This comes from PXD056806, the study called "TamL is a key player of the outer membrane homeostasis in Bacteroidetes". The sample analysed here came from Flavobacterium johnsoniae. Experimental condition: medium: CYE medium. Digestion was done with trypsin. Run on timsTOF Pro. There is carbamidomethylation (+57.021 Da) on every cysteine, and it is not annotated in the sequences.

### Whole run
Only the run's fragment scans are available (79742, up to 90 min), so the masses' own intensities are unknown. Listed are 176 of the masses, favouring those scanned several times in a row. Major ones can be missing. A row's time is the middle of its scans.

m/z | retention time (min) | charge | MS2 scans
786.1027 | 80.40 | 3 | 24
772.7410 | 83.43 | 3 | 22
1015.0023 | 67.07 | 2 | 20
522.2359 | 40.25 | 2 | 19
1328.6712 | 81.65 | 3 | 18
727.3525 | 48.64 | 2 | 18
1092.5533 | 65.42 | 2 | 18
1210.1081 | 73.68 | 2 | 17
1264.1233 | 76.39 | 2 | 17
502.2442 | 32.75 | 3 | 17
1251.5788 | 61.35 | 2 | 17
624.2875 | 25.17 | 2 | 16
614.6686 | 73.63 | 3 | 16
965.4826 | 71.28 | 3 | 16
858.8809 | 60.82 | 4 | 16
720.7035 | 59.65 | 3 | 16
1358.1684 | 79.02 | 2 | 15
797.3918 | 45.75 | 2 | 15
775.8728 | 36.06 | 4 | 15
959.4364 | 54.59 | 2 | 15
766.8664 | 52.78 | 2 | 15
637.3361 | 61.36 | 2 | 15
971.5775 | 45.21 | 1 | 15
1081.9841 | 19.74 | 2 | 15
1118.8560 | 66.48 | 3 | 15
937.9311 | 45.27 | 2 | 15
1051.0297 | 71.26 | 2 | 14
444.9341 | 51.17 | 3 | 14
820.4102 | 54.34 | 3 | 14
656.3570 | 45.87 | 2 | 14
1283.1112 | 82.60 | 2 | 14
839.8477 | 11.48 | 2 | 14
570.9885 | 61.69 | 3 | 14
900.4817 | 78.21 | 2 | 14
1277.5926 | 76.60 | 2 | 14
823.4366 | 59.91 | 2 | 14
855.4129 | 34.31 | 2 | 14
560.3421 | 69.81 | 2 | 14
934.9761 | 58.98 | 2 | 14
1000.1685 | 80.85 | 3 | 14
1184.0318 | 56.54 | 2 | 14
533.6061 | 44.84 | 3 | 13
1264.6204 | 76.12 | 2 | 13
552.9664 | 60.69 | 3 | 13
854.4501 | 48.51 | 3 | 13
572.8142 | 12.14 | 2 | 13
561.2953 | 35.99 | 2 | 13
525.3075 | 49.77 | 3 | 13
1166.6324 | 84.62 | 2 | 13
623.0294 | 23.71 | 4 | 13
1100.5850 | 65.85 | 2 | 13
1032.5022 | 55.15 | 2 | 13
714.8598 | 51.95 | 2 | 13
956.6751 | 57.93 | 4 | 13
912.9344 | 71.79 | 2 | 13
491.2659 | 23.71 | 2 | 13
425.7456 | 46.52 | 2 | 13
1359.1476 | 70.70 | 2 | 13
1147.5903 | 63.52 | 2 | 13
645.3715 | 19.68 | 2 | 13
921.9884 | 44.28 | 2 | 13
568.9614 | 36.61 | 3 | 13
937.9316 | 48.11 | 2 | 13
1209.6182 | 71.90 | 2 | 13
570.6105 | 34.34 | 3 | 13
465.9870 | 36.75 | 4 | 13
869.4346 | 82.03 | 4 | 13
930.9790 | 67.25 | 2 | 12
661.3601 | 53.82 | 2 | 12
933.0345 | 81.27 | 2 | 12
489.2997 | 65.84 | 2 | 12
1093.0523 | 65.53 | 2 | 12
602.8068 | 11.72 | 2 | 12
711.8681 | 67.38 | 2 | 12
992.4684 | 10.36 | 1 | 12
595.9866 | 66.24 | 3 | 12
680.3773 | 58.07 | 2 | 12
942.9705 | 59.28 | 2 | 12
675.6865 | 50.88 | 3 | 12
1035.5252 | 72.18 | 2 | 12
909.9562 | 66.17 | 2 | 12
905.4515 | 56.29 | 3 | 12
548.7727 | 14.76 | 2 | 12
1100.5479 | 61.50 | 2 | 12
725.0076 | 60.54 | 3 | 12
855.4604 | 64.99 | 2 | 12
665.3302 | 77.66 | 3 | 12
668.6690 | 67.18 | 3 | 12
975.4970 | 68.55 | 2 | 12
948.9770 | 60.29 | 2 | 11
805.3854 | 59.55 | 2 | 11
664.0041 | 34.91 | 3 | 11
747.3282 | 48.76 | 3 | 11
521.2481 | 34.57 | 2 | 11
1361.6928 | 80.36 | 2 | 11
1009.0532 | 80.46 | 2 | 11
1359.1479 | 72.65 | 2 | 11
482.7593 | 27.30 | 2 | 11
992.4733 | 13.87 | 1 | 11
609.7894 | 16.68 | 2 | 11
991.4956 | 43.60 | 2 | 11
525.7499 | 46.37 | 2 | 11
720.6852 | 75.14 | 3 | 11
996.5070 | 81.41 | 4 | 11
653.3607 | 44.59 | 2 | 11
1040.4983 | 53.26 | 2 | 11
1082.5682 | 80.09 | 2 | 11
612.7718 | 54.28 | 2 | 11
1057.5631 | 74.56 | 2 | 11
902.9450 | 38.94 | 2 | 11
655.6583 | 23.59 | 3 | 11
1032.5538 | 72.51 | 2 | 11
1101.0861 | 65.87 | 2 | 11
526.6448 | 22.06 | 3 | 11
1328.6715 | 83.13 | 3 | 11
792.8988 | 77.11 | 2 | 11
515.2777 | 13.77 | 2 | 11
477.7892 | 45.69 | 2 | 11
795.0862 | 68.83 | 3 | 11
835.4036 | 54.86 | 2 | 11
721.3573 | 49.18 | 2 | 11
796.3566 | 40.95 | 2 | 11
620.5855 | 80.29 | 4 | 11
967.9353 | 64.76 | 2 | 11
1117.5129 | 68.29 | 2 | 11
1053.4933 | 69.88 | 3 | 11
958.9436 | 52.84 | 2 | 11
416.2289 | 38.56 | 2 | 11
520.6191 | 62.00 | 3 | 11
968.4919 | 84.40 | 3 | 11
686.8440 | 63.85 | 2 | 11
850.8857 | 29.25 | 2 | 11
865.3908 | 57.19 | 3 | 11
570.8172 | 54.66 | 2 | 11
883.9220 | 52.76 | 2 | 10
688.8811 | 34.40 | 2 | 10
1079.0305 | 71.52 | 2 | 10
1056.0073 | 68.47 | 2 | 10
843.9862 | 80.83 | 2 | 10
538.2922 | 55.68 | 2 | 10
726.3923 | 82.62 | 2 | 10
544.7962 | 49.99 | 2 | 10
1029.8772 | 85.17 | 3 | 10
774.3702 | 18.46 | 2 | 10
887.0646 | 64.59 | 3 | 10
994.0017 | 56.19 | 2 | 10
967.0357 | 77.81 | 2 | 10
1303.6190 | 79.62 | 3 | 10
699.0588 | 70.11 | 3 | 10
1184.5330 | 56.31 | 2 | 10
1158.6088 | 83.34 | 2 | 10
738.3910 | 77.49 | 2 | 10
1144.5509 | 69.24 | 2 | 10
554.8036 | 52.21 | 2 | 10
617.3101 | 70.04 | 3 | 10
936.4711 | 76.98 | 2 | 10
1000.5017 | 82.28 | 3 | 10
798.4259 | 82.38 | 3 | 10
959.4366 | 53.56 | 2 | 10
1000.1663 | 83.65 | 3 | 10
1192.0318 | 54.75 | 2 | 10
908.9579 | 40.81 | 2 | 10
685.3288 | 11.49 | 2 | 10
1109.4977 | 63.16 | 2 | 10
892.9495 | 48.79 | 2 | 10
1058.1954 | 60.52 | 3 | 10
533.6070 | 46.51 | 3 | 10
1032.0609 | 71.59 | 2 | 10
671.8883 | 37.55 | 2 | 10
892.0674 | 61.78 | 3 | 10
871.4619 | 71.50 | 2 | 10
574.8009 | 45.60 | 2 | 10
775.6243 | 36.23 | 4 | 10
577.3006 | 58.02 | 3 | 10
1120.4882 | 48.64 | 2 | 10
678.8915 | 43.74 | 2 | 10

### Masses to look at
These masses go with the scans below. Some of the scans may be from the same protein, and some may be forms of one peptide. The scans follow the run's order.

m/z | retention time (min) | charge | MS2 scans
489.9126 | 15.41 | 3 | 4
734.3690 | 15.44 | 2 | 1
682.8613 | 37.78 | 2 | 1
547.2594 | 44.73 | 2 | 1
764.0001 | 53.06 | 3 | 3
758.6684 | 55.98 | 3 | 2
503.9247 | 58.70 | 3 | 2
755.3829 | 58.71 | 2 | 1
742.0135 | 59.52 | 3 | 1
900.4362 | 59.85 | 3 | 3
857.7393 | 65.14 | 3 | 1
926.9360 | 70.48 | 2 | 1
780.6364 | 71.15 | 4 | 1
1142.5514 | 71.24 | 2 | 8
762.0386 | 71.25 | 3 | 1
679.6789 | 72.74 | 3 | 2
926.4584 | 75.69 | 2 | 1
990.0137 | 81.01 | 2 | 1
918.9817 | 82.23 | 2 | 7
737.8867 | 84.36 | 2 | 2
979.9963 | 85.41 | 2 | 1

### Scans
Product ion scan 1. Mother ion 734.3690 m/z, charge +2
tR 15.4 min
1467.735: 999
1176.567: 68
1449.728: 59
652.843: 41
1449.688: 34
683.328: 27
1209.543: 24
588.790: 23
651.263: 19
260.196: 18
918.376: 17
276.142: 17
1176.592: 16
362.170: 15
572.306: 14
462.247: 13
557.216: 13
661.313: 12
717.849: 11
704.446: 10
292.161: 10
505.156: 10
Annotation:
mz,ion
260.196,y(2) +LK
462.247,y(4) +SD
1176.567,y(10)
588.790,y(10)(2+)
652.843,y(11)(2+) +K
292.161,b(2) +YK
651.263,b(5) +DDE
661.313,b(11)(2+)
Peptide call: YKDDENKISDLK
Confidence in the match: 90%
Source protein: 5'-nucleotidase (SAMN05444388_104103, A0A1M6V6T4)

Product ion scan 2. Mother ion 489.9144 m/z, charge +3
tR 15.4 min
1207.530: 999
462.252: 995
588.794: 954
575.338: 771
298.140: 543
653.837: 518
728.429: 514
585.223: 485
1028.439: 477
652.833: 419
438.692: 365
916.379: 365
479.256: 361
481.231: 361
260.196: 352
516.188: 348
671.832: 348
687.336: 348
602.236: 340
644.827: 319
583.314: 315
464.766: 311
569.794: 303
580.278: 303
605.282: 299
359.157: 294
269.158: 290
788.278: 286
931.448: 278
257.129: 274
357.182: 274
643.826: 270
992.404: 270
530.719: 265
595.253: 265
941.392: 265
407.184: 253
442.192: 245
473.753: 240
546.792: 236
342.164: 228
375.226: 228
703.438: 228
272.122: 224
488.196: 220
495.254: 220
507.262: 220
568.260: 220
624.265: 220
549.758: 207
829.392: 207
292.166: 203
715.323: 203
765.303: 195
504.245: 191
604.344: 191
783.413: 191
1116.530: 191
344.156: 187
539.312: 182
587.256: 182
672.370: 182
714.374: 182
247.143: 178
The same neutral mass as scan 1, at another charge and at about the same time. Shared peaks include scan 1's b(2), y(2), y(4), y(10)(2+) and y(11)(2+).
Annotation:
mz,ion
260.196,y(2) +LK
375.226,y(3) +D
462.252,y(4) +S
575.338,y(5) +I
703.438,y(6) +K
588.794,y(10)(2+)
652.833,y(11)(2+) +K
292.166,b(2) +YK
765.303,b(6)
464.766,y(8)-H2O(2+)
580.278,y(10)-NH3(2+)
643.826,y(11)-H2O(2+)
438.692,b(7)-NH3(2+)
359.157,int(KDD)
488.196,int(KDDE)
Peptide call: YKDDENKISDLK
Confidence in the match: 99%
Source protein: 5'-nucleotidase (SAMN05444388_104103, A0A1M6V6T4)

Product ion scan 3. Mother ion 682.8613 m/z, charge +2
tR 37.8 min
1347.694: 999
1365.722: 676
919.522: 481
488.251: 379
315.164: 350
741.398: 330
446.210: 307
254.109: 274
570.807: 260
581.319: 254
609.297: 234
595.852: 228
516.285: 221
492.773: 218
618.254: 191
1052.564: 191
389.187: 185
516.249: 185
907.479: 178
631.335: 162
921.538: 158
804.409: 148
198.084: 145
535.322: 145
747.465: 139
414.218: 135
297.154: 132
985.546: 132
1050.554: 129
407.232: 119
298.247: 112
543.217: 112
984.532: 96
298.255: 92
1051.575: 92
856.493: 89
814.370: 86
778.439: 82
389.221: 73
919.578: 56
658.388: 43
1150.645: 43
Annotation:
mz,ion
407.232,y(3) +PYK
535.322,y(4) +K
747.465,y(6) +LV
919.522,y(8) +N(deam)G
1050.554,y(9) +M
315.164,b(3) +NTV
446.210,b(4) +M
618.254,b(6) +N(deam)G
198.084,b(2)-H2O
297.154,b(3)-H2O
543.217,b(5)-H2O
Peptide call: NTVMN(deam)GLVKPYK
Confidence in the match: 50%
Other candidates: another sequence or form - 50%
Source protein: 5'-nucleotidase (SAMN05444388_104103, A0A1M6V6T4), if the peptide is right

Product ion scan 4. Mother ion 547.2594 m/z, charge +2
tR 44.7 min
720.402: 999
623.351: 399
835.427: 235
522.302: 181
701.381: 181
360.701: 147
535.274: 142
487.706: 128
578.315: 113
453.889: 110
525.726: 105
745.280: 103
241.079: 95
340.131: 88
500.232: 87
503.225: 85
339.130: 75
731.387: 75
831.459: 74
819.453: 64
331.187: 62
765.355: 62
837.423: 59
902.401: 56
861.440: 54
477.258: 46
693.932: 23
Annotation:
mz,ion
522.302,y(4)
623.351,y(5) +T
720.402,y(6) +P
360.701,y(6)(2+)
835.427,y(7) +D
241.079,b(2)-H2O
Peptide call: EEDPTFTVR
Confidence in the match: 99%
Source protein: Elongation factor G (fusA, A0A1M5L9A9)

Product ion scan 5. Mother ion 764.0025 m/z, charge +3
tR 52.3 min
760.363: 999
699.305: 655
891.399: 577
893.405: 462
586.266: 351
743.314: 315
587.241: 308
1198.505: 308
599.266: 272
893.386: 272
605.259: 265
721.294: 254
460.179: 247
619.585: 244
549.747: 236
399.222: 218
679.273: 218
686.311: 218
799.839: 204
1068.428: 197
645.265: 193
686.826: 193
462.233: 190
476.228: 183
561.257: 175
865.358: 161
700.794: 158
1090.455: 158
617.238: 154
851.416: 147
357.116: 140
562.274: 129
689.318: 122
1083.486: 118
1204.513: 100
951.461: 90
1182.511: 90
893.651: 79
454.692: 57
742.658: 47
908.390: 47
Annotation:
mz,ion
561.257,y(4)
689.318,y(5) +Q
760.363,y(6) +A
891.399,y(7) +M
399.222,b(4)
951.461,b(10)
476.228,b(10)(2+)
549.747,b(11)(2+) +M(ox)
865.358,b(16)(2+)
Peptide call: IGEVHDGAATM(ox)DWMAQEQER
Confidence in the match: 90%
Source protein: Elongation factor G (fusA, A0A1M5L9A9)

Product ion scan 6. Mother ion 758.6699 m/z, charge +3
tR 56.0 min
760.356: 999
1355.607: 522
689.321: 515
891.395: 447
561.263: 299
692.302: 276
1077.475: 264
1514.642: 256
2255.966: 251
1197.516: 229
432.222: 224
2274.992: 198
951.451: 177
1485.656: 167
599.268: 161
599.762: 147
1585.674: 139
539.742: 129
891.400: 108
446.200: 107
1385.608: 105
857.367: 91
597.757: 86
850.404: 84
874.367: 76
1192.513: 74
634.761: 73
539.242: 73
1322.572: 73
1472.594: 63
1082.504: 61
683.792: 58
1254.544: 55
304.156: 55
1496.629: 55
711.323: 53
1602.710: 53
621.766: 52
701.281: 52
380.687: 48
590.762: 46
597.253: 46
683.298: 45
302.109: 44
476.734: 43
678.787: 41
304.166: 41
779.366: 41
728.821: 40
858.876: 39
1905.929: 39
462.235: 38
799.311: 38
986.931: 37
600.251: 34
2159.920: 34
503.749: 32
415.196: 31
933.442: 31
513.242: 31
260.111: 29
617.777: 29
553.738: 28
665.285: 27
Compared with scan 5, this peptide measures about 16.00 Da lighter. Recurring here: that scan's b(10), y(4), y(5), y(6) and y(7). Shifted by that mass, divided by the ion's charge: that scan's b(16)(2+) to 857.367.
Annotation:
mz,ion
304.166,y(2) +ER
432.222,y(3) +Q
561.263,y(4) +E
689.321,y(5) +Q
760.356,y(6) +A
380.687,y(6)(2+)
891.400,y(7) +M
446.200,y(7)(2+)
1077.475,y(8) +W
539.242,y(8)(2+)
1192.513,y(9) +D
779.366,b(8)
850.404,b(9) +A
951.451,b(10) +T
1082.504,b(11) +M
1197.516,b(12) +D
599.268,b(12)(2+)
692.302,b(13)(2+) +W
1514.642,b(14) +M
1585.674,b(15) +A
857.367,b(16)(2+) +Q
415.196,y(3)-NH3
874.367,y(7)-NH3
933.442,b(10)-H2O
683.298,b(13)-H2O(2+)
1496.629,b(14)-H2O
Peptide call: IGEVHDGAATMDWMAQEQER
Confidence in the match: 99%
Source protein: Elongation factor G (fusA, A0A1M5L9A9)

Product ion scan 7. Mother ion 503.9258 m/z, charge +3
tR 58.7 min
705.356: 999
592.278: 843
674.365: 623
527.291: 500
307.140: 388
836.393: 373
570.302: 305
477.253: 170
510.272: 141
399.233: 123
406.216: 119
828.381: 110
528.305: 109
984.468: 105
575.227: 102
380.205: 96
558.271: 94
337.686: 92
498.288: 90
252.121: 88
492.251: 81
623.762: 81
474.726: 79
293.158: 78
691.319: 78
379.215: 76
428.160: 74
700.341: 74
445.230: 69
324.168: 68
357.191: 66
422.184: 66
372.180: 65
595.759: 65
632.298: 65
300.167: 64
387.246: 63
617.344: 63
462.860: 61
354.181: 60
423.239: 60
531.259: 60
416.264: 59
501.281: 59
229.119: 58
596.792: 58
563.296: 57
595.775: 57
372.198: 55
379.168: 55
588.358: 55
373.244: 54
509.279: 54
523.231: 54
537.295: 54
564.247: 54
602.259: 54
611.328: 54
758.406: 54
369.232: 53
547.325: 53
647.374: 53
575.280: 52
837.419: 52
Annotation:
mz,ion
307.140,y(2) +CK
406.216,y(3) +V
477.253,y(4) +A
592.278,y(5) +D
705.356,y(6) +L
836.393,y(7) +M
300.167,b(3) +NKG
399.233,b(4) +V
527.291,b(5) +Q
674.365,b(6) +F
337.686,b(6)(2+)
596.792,y(10)-H2O(2+)
509.279,b(5)-H2O
510.272,b(5)-NH3
229.119,int(LD)
Peptide call: NKGVQFMLDAVCK
Confidence in the match: 99%
Source protein: Elongation factor G (fusA, A0A1M5L9A9)

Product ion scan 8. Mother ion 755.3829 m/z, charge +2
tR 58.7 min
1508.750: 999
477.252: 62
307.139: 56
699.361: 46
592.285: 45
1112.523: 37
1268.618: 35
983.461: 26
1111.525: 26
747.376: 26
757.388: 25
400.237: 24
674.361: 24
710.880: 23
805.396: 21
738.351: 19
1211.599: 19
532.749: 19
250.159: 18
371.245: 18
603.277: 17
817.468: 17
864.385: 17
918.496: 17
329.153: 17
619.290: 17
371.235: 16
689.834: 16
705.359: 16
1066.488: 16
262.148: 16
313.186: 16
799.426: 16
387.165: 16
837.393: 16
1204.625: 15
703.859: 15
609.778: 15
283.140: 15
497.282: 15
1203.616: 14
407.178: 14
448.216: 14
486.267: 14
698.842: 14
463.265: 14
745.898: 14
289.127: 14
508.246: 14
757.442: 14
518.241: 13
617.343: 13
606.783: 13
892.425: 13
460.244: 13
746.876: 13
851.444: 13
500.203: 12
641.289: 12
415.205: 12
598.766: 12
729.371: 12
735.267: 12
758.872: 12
Same neutral mass as scan 7, at another charge and at about the same time. Shared peaks include scan 7's b(6), y(2), y(4), y(5) and y(6).
Annotation:
mz,ion
307.139,y(2) +CK
477.252,y(4) +AV
592.285,y(5) +D
705.359,y(6) +L
983.461,y(8) +FM
1111.525,y(9) +Q
674.361,b(6)
805.396,b(7) +M
918.496,b(8) +L
1203.616,b(11) +DAV
689.834,y(12)-NH3(2+)
283.140,b(3)-NH3
508.246,b(9)-H2O(2+)
746.876,precursor-NH3(2+)
1204.625,b(11) 13C
Peptide call: NKGVQFMLDAVCK
Confidence in the match: 99%
Source protein: Elongation factor G (fusA, A0A1M5L9A9)

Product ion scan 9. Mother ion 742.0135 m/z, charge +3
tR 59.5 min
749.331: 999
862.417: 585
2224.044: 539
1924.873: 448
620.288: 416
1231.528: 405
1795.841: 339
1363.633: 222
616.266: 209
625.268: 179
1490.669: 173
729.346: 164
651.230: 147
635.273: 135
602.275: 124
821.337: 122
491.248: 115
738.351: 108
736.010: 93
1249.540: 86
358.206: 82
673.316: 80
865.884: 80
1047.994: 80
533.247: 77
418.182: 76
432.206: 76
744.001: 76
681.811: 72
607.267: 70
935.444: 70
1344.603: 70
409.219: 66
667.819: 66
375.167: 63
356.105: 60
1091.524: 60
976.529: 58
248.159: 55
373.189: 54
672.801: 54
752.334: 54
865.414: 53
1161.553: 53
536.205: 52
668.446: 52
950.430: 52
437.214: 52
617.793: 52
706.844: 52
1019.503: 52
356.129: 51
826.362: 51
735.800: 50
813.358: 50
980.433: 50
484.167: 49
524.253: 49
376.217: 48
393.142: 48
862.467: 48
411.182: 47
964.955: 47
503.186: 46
Annotation:
mz,ion
248.159,y(2) +TK
376.217,y(3) +Q
491.248,y(4) +D
620.288,y(5) +E
749.331,y(6) +E
375.167,y(6)(2+)
862.417,y(7) +L
1161.553,y(10) +ADL
813.358,y(14)(2+)
1795.841,y(16) +GI
1924.873,y(17) +E
1019.503,y(18)(2+) +I
1047.994,y(19)(2+) +G
1249.540,b(12)
625.268,b(12)(2+)
681.811,b(13)(2+) +L
738.351,b(14)(2+) +L
358.206,y(3)-H2O
602.275,y(5)-H2O
411.182,b(4)-H2O
1231.528,b(12)-H2O
616.266,b(12)-H2O(2+)
1344.603,b(13)-H2O
672.801,b(13)-H2O(2+)
729.346,b(14)-H2O(2+)
980.433,b(18)-NH3(2+)
736.010,precursor-H2O(3+)
437.214,int(EGIH)
Peptide call: EGIEGIHPDDADLLEEDQTK
Confidence in the match: 99%
Source protein: Elongation factor G (fusA, A0A1M5L9A9)

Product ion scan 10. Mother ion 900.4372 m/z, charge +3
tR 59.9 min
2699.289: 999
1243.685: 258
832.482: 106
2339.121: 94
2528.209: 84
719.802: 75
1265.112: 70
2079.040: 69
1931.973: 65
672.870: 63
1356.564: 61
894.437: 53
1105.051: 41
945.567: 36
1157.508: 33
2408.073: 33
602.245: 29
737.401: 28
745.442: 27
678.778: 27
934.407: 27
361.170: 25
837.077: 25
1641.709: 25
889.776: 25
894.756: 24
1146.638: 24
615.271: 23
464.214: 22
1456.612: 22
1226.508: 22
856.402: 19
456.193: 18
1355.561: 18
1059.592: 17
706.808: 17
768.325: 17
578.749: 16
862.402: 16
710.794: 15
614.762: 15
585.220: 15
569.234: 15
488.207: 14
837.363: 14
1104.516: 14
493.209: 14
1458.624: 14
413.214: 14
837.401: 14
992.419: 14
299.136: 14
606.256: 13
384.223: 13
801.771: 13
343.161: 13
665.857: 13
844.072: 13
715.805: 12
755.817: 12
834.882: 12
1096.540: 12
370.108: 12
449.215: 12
Annotation:
mz,ion
745.442,y(6)
832.482,y(7) +S
945.567,y(8) +I
1059.592,y(9) +N
1146.638,y(10) +S
1243.685,y(11) +P
672.870,y(12)(2+) +T
737.401,y(13)(2+) +E
1931.973,y(17)
2079.040,y(18) +F
2339.121,y(20) +ME
361.170,b(4)
768.325,b(7) +MEF
992.419,b(9) +SH
1226.508,b(11) +YA
1355.561,b(12) +E
1456.612,b(13) +T
934.407,b(17)(2+)
343.161,b(4)-H2O
569.234,b(10)-H2O(2+)
719.802,b(13)-H2O(2+)
2408.073,b(22)-NH3
894.437,precursor-H2O(3+)
894.756,precursor-NH3(3+)
2699.289,precursor
299.136,int(PSN)
Peptide call: ATSTMEFSHYAETPSNISEEVIKK
Confidence in the match: 99%
Source protein: Elongation factor G (fusA, A0A1M5L9A9)

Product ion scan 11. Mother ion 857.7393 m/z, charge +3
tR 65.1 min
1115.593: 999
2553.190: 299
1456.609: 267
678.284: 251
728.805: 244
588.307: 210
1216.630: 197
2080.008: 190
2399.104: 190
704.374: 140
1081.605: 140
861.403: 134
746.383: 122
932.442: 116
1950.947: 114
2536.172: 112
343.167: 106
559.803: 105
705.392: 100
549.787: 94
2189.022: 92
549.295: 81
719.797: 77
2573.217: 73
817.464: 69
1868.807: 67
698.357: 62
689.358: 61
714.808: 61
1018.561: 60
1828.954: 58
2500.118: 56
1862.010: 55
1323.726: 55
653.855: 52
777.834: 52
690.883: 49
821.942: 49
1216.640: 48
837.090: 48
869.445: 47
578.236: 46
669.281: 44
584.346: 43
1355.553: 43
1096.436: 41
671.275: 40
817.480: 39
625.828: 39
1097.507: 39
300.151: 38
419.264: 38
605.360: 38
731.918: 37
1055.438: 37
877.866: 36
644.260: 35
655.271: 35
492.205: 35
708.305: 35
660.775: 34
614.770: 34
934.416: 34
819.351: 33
Compared with scan 10, the neutral mass is about 128.09 Da lighter. Recurring here: that scan's b(12), b(13) and b(17)(2+). Moved by the same mass: that scan's y(7) to 704.374 (y(6) here), y(8) to 817.464 (y(7) here), y(10) to 1018.561 (y(9) here), y(11) to 1115.593 (y(10) here), y(18) to 1950.947 (y(17) here).
Annotation:
mz,ion
704.374,y(6)
817.464,y(7) +I
1018.561,y(9) +SN
1115.593,y(10) +P
1216.640,y(11) +T
1950.947,y(17)
2080.008,y(18) +E
2399.104,y(21) +STM
2500.118,y(22) +T
492.205,b(5)
578.236,b(10)(2+)
1355.553,b(12) +AE
678.284,b(12)(2+)
1456.609,b(13) +T
728.805,b(13)(2+)
877.866,b(16)(2+) +PSN
934.416,b(17)(2+) +I
549.295,y(10)-H2O(2+)
549.787,y(10)-NH3(2+)
1097.507,y(19)-NH3(2+)
343.167,b(4)-H2O
669.281,b(12)-H2O(2+)
719.797,b(13)-H2O(2+)
Peptide call: ATSTMEFSHYAETPSNISEEVIK
Confidence in the match: 90%
Source protein: Elongation factor G (fusA, A0A1M5L9A9)

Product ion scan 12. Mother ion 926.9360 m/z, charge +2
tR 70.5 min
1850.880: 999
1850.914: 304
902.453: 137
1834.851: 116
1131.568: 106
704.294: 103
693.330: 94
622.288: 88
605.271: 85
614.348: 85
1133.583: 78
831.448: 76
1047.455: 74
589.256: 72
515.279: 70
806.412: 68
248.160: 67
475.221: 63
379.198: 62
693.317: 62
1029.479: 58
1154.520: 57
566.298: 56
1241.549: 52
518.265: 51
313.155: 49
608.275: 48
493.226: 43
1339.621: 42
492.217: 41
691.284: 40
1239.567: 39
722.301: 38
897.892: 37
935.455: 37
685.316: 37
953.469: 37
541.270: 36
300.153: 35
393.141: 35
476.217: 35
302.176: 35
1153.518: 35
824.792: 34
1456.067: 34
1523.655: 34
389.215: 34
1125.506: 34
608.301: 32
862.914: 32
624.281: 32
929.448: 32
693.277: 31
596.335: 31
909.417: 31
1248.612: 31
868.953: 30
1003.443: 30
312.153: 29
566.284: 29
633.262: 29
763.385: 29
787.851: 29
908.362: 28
Annotation:
mz,ion
248.160,y(2) +TK
379.198,y(3) +M
622.288,y(5) +QD
693.317,y(6) +A
806.412,y(7) +I
935.455,y(8) +E
1131.568,y(10) +PV
566.284,y(10)(2+)
493.226,b(4)
722.301,b(6) +ND
1047.455,b(9) +PVE
476.217,y(4)-H2O
605.271,y(5)-NH3
312.153,b(3)-H2O
475.221,b(4)-H2O
589.256,b(5)-H2O
704.294,b(6)-H2O
302.176,a(3)
393.141,int(YND)
Peptide call: ETVYNDPVEIAQDMTK
Confidence in the match: 99%
Source protein: 5'-nucleotidase (SAMN05444388_104103, A0A1M6V6T4)

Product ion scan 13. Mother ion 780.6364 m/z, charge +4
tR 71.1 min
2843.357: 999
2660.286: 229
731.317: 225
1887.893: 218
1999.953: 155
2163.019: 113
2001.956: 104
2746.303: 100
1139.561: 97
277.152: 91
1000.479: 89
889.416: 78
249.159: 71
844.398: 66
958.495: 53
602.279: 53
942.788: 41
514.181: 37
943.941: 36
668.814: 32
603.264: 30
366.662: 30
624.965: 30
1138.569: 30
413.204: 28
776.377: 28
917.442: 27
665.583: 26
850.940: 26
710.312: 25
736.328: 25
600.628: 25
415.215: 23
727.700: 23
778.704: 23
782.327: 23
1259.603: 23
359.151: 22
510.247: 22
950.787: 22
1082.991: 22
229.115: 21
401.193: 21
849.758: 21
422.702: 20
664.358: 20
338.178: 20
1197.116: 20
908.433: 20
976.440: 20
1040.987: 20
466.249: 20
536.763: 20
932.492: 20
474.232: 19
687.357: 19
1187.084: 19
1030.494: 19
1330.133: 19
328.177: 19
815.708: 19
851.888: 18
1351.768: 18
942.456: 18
Annotation:
mz,ion
602.279,y(5)
731.317,y(6) +E
844.398,y(7) +L
422.702,y(7)(2+)
536.763,y(9)(2+) +DL
889.416,y(16)(2+)
778.704,y(21)(3+)
1330.133,y(24)(2+) +PLD
2746.303,y(25) +S
2843.357,y(26) +P
277.152,b(2) +YL
2163.019,b(20)
1138.569,b(21)(2+) +L
1259.603,b(23)(2+) +LE
851.888,y(15)-H2O(2+)
2001.956,y(18)-H2O
1030.494,y(19)-NH3(2+)
249.159,a(2)
776.377,precursor-NH3(4+)
413.204,int(SPLD)
Peptide call: YLPSPLDKEGIEGIHPDDADLLEEDQT(-h2o)K
Confidence in the match: 15%
Other candidates: YLPSPLDKEGIEGIHPDDADLLEED(-h2o)QTK - 10%; YLPSPLDKEGIEGIHPDDADLLEE(-h2o)DQTK - 10%; another sequence or form - 65%
Source protein: Elongation factor G (fusA, A0A1M5L9A9), if the peptide is right

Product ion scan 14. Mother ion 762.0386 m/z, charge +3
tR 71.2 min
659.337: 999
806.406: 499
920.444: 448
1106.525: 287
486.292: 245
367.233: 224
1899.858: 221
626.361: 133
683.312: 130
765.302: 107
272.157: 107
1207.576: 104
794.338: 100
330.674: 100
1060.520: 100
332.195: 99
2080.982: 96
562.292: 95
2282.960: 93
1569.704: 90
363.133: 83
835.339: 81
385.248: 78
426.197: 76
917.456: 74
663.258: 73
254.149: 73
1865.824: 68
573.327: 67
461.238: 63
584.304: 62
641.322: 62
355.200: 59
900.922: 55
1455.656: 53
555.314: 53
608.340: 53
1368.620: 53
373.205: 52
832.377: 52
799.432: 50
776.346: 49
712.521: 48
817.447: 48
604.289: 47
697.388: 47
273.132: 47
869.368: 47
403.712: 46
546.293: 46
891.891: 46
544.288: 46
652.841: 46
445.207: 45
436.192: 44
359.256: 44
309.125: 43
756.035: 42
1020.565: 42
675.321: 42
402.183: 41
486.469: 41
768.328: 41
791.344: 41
Annotation:
mz,ion
332.195,y(3) +QGK
461.238,y(4) +E
562.292,y(5) +T
659.337,y(6) +P
806.406,y(7) +F
403.712,y(7)(2+)
920.444,y(8) +N
1106.525,y(9) +W
1207.576,y(10) +T
604.289,y(10)(2+)
1569.704,y(13) +TTC
1899.858,y(17)
272.157,b(3) +GIT
385.248,b(4) +I
486.292,b(5) +T
573.327,b(6) +S
2080.982,b(19)
273.132,y(5)-NH3(2+)
641.322,y(6)-H2O
776.346,y(13)-H2O(2+)
254.149,b(3)-H2O
367.233,b(4)-H2O
555.314,b(6)-H2O
626.361,b(7)-H2O
697.388,b(8)-H2O
756.035,precursor-H2O(3+)
363.133,int(TTC)
Peptide call: GITITSAATTCTWNFPTEQGK
Confidence in the match: 99%
Source protein: Elongation factor G (fusA, A0A1M5L9A9)

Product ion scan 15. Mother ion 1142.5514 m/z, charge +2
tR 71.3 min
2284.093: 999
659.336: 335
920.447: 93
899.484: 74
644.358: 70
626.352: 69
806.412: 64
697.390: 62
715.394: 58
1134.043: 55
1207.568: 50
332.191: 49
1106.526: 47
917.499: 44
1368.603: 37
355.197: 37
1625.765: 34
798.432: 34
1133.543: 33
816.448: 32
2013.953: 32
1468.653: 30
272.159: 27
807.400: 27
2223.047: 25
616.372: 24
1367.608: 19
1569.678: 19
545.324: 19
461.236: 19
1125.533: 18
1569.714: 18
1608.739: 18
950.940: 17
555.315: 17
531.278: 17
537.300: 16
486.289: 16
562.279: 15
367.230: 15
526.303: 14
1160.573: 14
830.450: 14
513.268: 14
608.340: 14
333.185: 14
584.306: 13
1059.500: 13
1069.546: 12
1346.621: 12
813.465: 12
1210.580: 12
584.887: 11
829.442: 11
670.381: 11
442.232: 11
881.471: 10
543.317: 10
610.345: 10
Same neutral mass as scan 14, in a different charge state and at about the same time. The peaks in common include scan 14's y(4), y(5), y(6), y(7), y(8), y(9), y(10) and y(13).
Annotation:
mz,ion
332.191,y(3) +QGK
461.236,y(4) +E
562.279,y(5) +T
659.336,y(6) +P
806.412,y(7) +F
920.447,y(8) +N
1106.526,y(9) +W
1207.568,y(10) +T
1367.608,y(11) +C
1468.653,y(12) +T
1569.714,y(13) +T
272.159,b(3) +GIT
486.289,b(5) +IT
644.358,b(7) +SA
715.394,b(8) +A
816.448,b(9) +T
917.499,b(10) +T
1625.765,b(15)
367.230,b(4)-H2O
555.315,b(6)-H2O
626.352,b(7)-H2O
697.390,b(8)-H2O
798.432,b(9)-H2O
899.484,b(10)-H2O
1059.500,b(11)-H2O
1160.573,b(12)-H2O
1346.621,b(13)-H2O
1608.739,b(15)-NH3
1133.543,precursor-H2O(2+)
1134.043,precursor-NH3(2+)
2284.093,precursor
Peptide call: GITITSAATTCTWNFPTEQGK
Confidence in the match: 99%
Source protein: Elongation factor G (fusA, A0A1M5L9A9)

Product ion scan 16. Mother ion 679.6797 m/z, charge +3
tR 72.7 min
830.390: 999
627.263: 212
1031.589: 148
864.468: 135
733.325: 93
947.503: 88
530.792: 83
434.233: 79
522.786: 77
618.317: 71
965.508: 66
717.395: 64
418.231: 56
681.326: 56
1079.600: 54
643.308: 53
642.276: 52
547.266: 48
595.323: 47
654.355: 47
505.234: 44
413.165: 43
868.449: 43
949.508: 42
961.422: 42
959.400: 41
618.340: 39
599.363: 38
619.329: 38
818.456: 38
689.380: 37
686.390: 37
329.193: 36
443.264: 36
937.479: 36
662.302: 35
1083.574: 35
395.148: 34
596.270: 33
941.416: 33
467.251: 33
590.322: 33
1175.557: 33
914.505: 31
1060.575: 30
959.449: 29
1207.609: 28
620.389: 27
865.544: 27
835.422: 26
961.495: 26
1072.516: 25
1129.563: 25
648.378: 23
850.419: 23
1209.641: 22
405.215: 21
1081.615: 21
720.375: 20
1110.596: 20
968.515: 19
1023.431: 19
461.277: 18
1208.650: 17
Annotation:
mz,ion
418.231,y(4)
547.266,y(5) +E
662.302,y(6) +D
733.325,y(7) +A
830.390,y(8) +P
959.449,y(9) +E
1072.516,y(10) +I
505.234,b(5)
618.317,b(6) +I
717.395,b(7) +V
864.468,b(8) +F
965.508,b(9) +T
941.416,y(9)-H2O
947.503,b(9)-H2O
1060.575,b(10)-H2O
530.792,b(10)-H2O(2+)
595.323,b(11)-H2O(2+)
413.165,int(EPAD)
461.277,int(IVFT)
627.263,int(PADEVD)
Peptide call: GKFGDIVFTIEPADEVDGK
Confidence in the match: 99%
Source protein: Elongation factor G (fusA, A0A1M5L9A9)

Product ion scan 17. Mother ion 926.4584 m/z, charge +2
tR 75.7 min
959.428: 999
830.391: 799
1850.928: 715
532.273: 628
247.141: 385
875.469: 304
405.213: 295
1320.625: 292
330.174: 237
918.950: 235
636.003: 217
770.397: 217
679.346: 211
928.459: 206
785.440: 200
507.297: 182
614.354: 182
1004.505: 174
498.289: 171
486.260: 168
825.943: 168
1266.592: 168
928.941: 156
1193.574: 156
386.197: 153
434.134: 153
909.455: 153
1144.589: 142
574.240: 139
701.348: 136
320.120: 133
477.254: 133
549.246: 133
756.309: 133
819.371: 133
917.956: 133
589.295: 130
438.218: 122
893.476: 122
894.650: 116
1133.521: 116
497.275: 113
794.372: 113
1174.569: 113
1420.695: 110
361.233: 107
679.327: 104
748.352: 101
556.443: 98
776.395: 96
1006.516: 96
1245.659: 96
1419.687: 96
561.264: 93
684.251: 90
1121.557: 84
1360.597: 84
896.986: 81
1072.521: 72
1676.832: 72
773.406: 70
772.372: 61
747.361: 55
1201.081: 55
Compared with scan 16, this peptide measures about 185.12 Da lighter. Recurring here: that scan's y(8), y(9) and y(10). Moved by the same mass: scan 16's b(5) to 320.120 (b(3) here), b(7) to 532.273 (b(5) here), b(8) to 679.346 (b(6) here).
Annotation:
mz,ion
830.391,y(8)
959.428,y(9) +E
1072.521,y(10) +I
1320.625,y(12) +FT
1419.687,y(13) +V
320.120,b(3) +FGD
532.273,b(5) +IV
679.346,b(6) +F
893.476,b(8) +TI
701.348,y(13)-H2O(2+)
875.469,b(8)-H2O
1004.505,b(9)-H2O
917.956,precursor-NH3(2+)
1420.695,y(13) 13C
Peptide call: FGDIVFTIEPADEVDGK
Confidence in the match: 90%
Source protein: Elongation factor G (fusA, A0A1M5L9A9)

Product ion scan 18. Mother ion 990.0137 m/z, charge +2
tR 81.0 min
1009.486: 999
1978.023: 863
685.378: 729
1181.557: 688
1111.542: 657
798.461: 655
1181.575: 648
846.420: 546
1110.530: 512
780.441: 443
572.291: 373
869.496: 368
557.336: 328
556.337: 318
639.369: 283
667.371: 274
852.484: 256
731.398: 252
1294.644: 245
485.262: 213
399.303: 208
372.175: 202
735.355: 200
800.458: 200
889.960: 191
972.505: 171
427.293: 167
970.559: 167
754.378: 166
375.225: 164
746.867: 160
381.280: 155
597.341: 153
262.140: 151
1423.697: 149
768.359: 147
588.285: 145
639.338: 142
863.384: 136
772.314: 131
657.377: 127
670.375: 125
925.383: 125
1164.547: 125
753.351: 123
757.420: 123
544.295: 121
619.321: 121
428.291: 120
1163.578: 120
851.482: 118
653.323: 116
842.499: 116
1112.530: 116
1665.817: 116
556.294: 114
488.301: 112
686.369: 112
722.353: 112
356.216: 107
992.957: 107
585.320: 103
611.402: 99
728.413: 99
Annotation:
mz,ion
262.140,y(2) +DK
375.225,y(3) +L
488.301,y(4) +L
731.398,y(6) +EN
846.420,y(7) +D
1009.486,y(8) +Y
1110.530,y(9) +T
1181.575,y(10) +A
1294.644,y(11) +I
1423.697,y(12) +E
1665.817,y(14) +IE
889.960,y(15)(2+) +L
427.293,b(4)
556.337,b(5) +E
685.378,b(6) +E
798.461,b(7) +I
869.496,b(8) +A
970.559,b(9) +T
585.320,y(5)-NH3
1163.578,y(10)-H2O
1164.547,y(10)-NH3
768.359,y(13)-NH3(2+)
667.371,b(6)-H2O
780.441,b(7)-H2O
851.482,b(8)-H2O
356.216,int(LIE)
372.175,int(IEE)
485.262,int(LIEE)
1111.542,y(9) 13C
Peptide call: SILIEEIATYDENLLDK
Confidence in the match: 99%
Source protein: Elongation factor G (fusA, A0A1M5L9A9)

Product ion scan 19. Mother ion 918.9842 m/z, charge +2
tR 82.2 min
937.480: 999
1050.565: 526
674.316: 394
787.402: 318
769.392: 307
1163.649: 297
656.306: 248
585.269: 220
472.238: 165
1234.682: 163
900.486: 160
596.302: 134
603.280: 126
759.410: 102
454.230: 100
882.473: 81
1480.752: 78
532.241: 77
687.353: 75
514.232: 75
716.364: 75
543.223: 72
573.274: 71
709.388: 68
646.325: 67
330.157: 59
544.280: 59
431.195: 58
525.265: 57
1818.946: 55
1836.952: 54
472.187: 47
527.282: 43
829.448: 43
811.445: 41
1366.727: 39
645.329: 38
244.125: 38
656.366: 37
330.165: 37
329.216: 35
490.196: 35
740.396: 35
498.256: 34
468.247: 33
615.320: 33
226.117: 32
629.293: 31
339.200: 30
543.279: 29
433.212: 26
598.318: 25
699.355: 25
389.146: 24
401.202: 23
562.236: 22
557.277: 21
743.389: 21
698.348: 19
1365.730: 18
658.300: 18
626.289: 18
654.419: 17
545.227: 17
Annotation:
mz,ion
468.247,y(4)
525.265,y(5) +G
596.302,y(6) +A
709.388,y(7) +L
937.480,y(9) +PM
1050.565,y(10) +I
1163.649,y(11) +I
1234.682,y(12) +A
1365.730,y(13) +M
1480.752,y(14) +D
244.125,b(3) +AAT
472.238,b(5) +ID
603.280,b(6) +M
674.316,b(7) +A
787.402,b(8) +I
900.486,b(9) +I
226.117,b(3)-H2O
339.200,b(4)-H2O
454.230,b(5)-H2O
585.269,b(6)-H2O
656.306,b(7)-H2O
769.392,b(8)-H2O
882.473,b(9)-H2O
646.325,a(7)
759.410,a(8)
1836.952,precursor
330.165,int(TID)
401.202,int(ATID)
431.195,int(IDMA)
557.277,int(PMLAGS)
Peptide call: AATIDMAIIPMLAGSSFK
Confidence in the match: 99%
Source protein: Elongation factor G (fusA, A0A1M5L9A9)

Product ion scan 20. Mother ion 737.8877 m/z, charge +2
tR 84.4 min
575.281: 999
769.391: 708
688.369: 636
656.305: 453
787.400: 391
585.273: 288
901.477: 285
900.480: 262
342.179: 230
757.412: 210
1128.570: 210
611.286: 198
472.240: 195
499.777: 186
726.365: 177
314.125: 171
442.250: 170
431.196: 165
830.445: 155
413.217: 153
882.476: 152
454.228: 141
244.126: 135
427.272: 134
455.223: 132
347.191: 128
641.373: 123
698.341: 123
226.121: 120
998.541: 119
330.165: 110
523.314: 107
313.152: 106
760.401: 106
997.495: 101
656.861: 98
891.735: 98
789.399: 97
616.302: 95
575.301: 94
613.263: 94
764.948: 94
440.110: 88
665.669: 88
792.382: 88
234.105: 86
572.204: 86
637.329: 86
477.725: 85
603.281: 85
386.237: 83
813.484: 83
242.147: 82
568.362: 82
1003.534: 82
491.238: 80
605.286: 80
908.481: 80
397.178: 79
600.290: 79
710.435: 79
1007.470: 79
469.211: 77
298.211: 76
Against scan 19, this peptide measures about 362.19 Da lighter. Recurring here: scan 19's b(3), b(5), b(6), b(8) and b(9). Shifted by that mass: that scan's y(6) to 234.105 (y(3) here), y(7) to 347.191 (y(4) here), y(9) to 575.281 (y(6) here), y(10) to 688.369 (y(7) here), y(13) to 1003.534 (y(10) here).
Annotation:
mz,ion
234.105,y(3) +AGS
347.191,y(4) +L
575.281,y(6) +PM
688.369,y(7) +I
1003.534,y(10) +MAI
244.126,b(3) +AAT
472.240,b(5) +ID
603.281,b(6) +M
787.400,b(8) +AI
900.480,b(9) +I
1128.570,b(11) +PM
226.121,b(3)-H2O
454.228,b(5)-H2O
585.273,b(6)-H2O
656.305,b(7)-H2O
769.391,b(8)-H2O
882.476,b(9)-H2O
242.147,int(LAG)
298.211,int(AII)
330.165,int(TID)
413.217,int(PMLA)
431.196,int(IDMA)
901.477,b(9) 13C
Peptide call: AATIDMAIIPMLAGS
Confidence in the match: 99%
Source protein: Elongation factor G (fusA, A0A1M5L9A9)

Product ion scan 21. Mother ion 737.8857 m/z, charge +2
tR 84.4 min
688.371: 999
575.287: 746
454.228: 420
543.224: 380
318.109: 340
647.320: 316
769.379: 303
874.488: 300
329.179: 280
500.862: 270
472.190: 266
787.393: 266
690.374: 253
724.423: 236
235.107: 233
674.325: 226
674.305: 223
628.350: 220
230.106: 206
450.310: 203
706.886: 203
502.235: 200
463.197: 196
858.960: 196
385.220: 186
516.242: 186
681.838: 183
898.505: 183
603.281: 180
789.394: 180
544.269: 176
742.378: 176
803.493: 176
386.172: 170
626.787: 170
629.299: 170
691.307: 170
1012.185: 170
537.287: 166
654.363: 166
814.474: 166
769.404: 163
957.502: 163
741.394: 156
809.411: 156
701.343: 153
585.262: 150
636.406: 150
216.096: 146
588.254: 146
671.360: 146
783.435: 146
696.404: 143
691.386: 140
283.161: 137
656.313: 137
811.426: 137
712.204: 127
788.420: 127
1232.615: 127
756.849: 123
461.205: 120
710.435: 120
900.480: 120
Same precursor as scan 20 and at about the same time. The peaks in common include scan 20's b(6), b(8), b(9), y(6) and y(7).
Annotation:
mz,ion
575.287,y(6)
688.371,y(7) +I
603.281,b(6)
674.325,b(7) +A
787.393,b(8) +I
900.480,b(9) +I
216.096,y(3)-H2O
329.179,y(4)-H2O
783.435,y(8)-H2O
454.228,b(5)-H2O
585.262,b(6)-H2O
656.313,b(7)-H2O
769.379,b(8)-H2O
461.205,int(TIDM)
Peptide call: AATIDMAIIPMLAGS
Confidence in the match: 85%
Other candidates: another sequence or form - 15%
Source protein: Elongation factor G (fusA, A0A1M5L9A9)

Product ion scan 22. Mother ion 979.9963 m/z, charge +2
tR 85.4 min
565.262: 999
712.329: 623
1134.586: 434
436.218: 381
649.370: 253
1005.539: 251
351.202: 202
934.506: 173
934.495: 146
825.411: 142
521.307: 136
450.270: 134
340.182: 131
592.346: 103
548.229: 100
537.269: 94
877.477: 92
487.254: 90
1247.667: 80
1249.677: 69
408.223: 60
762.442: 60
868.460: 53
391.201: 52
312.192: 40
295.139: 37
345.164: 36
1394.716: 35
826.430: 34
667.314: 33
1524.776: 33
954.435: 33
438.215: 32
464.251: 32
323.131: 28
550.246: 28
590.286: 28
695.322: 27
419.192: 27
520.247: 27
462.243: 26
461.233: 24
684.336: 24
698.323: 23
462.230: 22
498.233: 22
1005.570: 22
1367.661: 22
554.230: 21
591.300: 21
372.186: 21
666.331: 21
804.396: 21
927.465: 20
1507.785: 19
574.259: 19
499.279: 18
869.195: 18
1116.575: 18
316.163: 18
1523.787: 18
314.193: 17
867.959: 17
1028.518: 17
Annotation:
mz,ion
351.202,y(3) +GFK
450.270,y(4) +V
521.307,y(5) +A
592.346,y(6) +A
649.370,y(7) +G
762.442,y(8) +I
877.477,y(9) +D
934.495,y(10) +G
1005.539,y(11) +A
1134.586,y(12) +E
1247.667,y(13) +I
1394.716,y(14) +F
1523.787,y(15) +E
323.131,b(3) +(pyro)-QNP
436.218,b(4) +I
565.262,b(5) +E
712.329,b(6) +F
825.411,b(7) +I
1367.661,b(13)
1116.575,y(12)-H2O
419.192,b(4)-NH3
548.229,b(5)-NH3
295.139,a(3)
408.223,a(4)
537.269,a(5)
684.336,a(6)
487.254,int(PIEF)
Peptide call: (pyro)-QNPIEFIEAGDIGAAVGFK
Confidence in the match: 99%
Source protein: Elongation factor G (fusA, A0A1M5L9A9)

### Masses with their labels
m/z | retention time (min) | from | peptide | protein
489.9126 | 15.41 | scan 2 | YKDDENKISDLK | 5'-nucleotidase (A0A1M6V6T4)
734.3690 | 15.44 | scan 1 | YKDDENKISDLK | 5'-nucleotidase (A0A1M6V6T4)
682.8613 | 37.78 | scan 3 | NTVMN(deam)GLVKPYK (uncertain) | 5'-nucleotidase (A0A1M6V6T4), if the peptide is right
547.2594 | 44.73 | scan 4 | EEDPTFTVR | fusA
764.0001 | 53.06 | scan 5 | IGEVHDGAATM(ox)DWMAQEQER | fusA
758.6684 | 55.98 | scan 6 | IGEVHDGAATMDWMAQEQER | fusA
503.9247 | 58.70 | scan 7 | NKGVQFMLDAVCK | fusA
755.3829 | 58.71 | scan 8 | NKGVQFMLDAVCK | fusA
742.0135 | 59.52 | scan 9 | EGIEGIHPDDADLLEEDQTK | fusA
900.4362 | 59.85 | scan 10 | ATSTMEFSHYAETPSNISEEVIKK | fusA
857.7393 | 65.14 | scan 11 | ATSTMEFSHYAETPSNISEEVIK | fusA
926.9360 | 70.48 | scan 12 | ETVYNDPVEIAQDMTK | 5'-nucleotidase (A0A1M6V6T4)
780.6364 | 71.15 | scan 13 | YLPSPLDKEGIEGIHPDDADLLEEDQT(-h2o)K (only a guess) | fusA, if the peptide is right
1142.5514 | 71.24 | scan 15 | GITITSAATTCTWNFPTEQGK | fusA
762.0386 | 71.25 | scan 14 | GITITSAATTCTWNFPTEQGK | fusA
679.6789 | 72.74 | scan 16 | GKFGDIVFTIEPADEVDGK | fusA
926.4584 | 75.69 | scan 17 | FGDIVFTIEPADEVDGK | fusA
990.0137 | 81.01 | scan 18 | SILIEEIATYDENLLDK | fusA
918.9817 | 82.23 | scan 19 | AATIDMAIIPMLAGSSFK | fusA
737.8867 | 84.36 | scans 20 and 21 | AATIDMAIIPMLAGS | fusA
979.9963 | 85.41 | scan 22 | (pyro)-QNPIEFIEAGDIGAAVGFK | fusA

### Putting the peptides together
- Scans 1, 2 and 12: 2 peptides of 5'-nucleotidase (SAMN05444388_104103, A0A1M6V6T4). These scans cover residues 188-203 and 224-235 of its 303 residues. Scan 3 may belong here too.
- Scans 4, 5, 6, 7, 8, 9, 10, 11, 14, 15, 16, 17, 18, 19, 20, 21 and 22: 13 peptides of Elongation factor G (fusA, A0A1M5L9A9). These scans cover residues 38-78, 224-240, 259-289, 298-317, 382-400, 451-459, 523-541 and 690-713 of its 718 residues. Scan 13 may belong here too.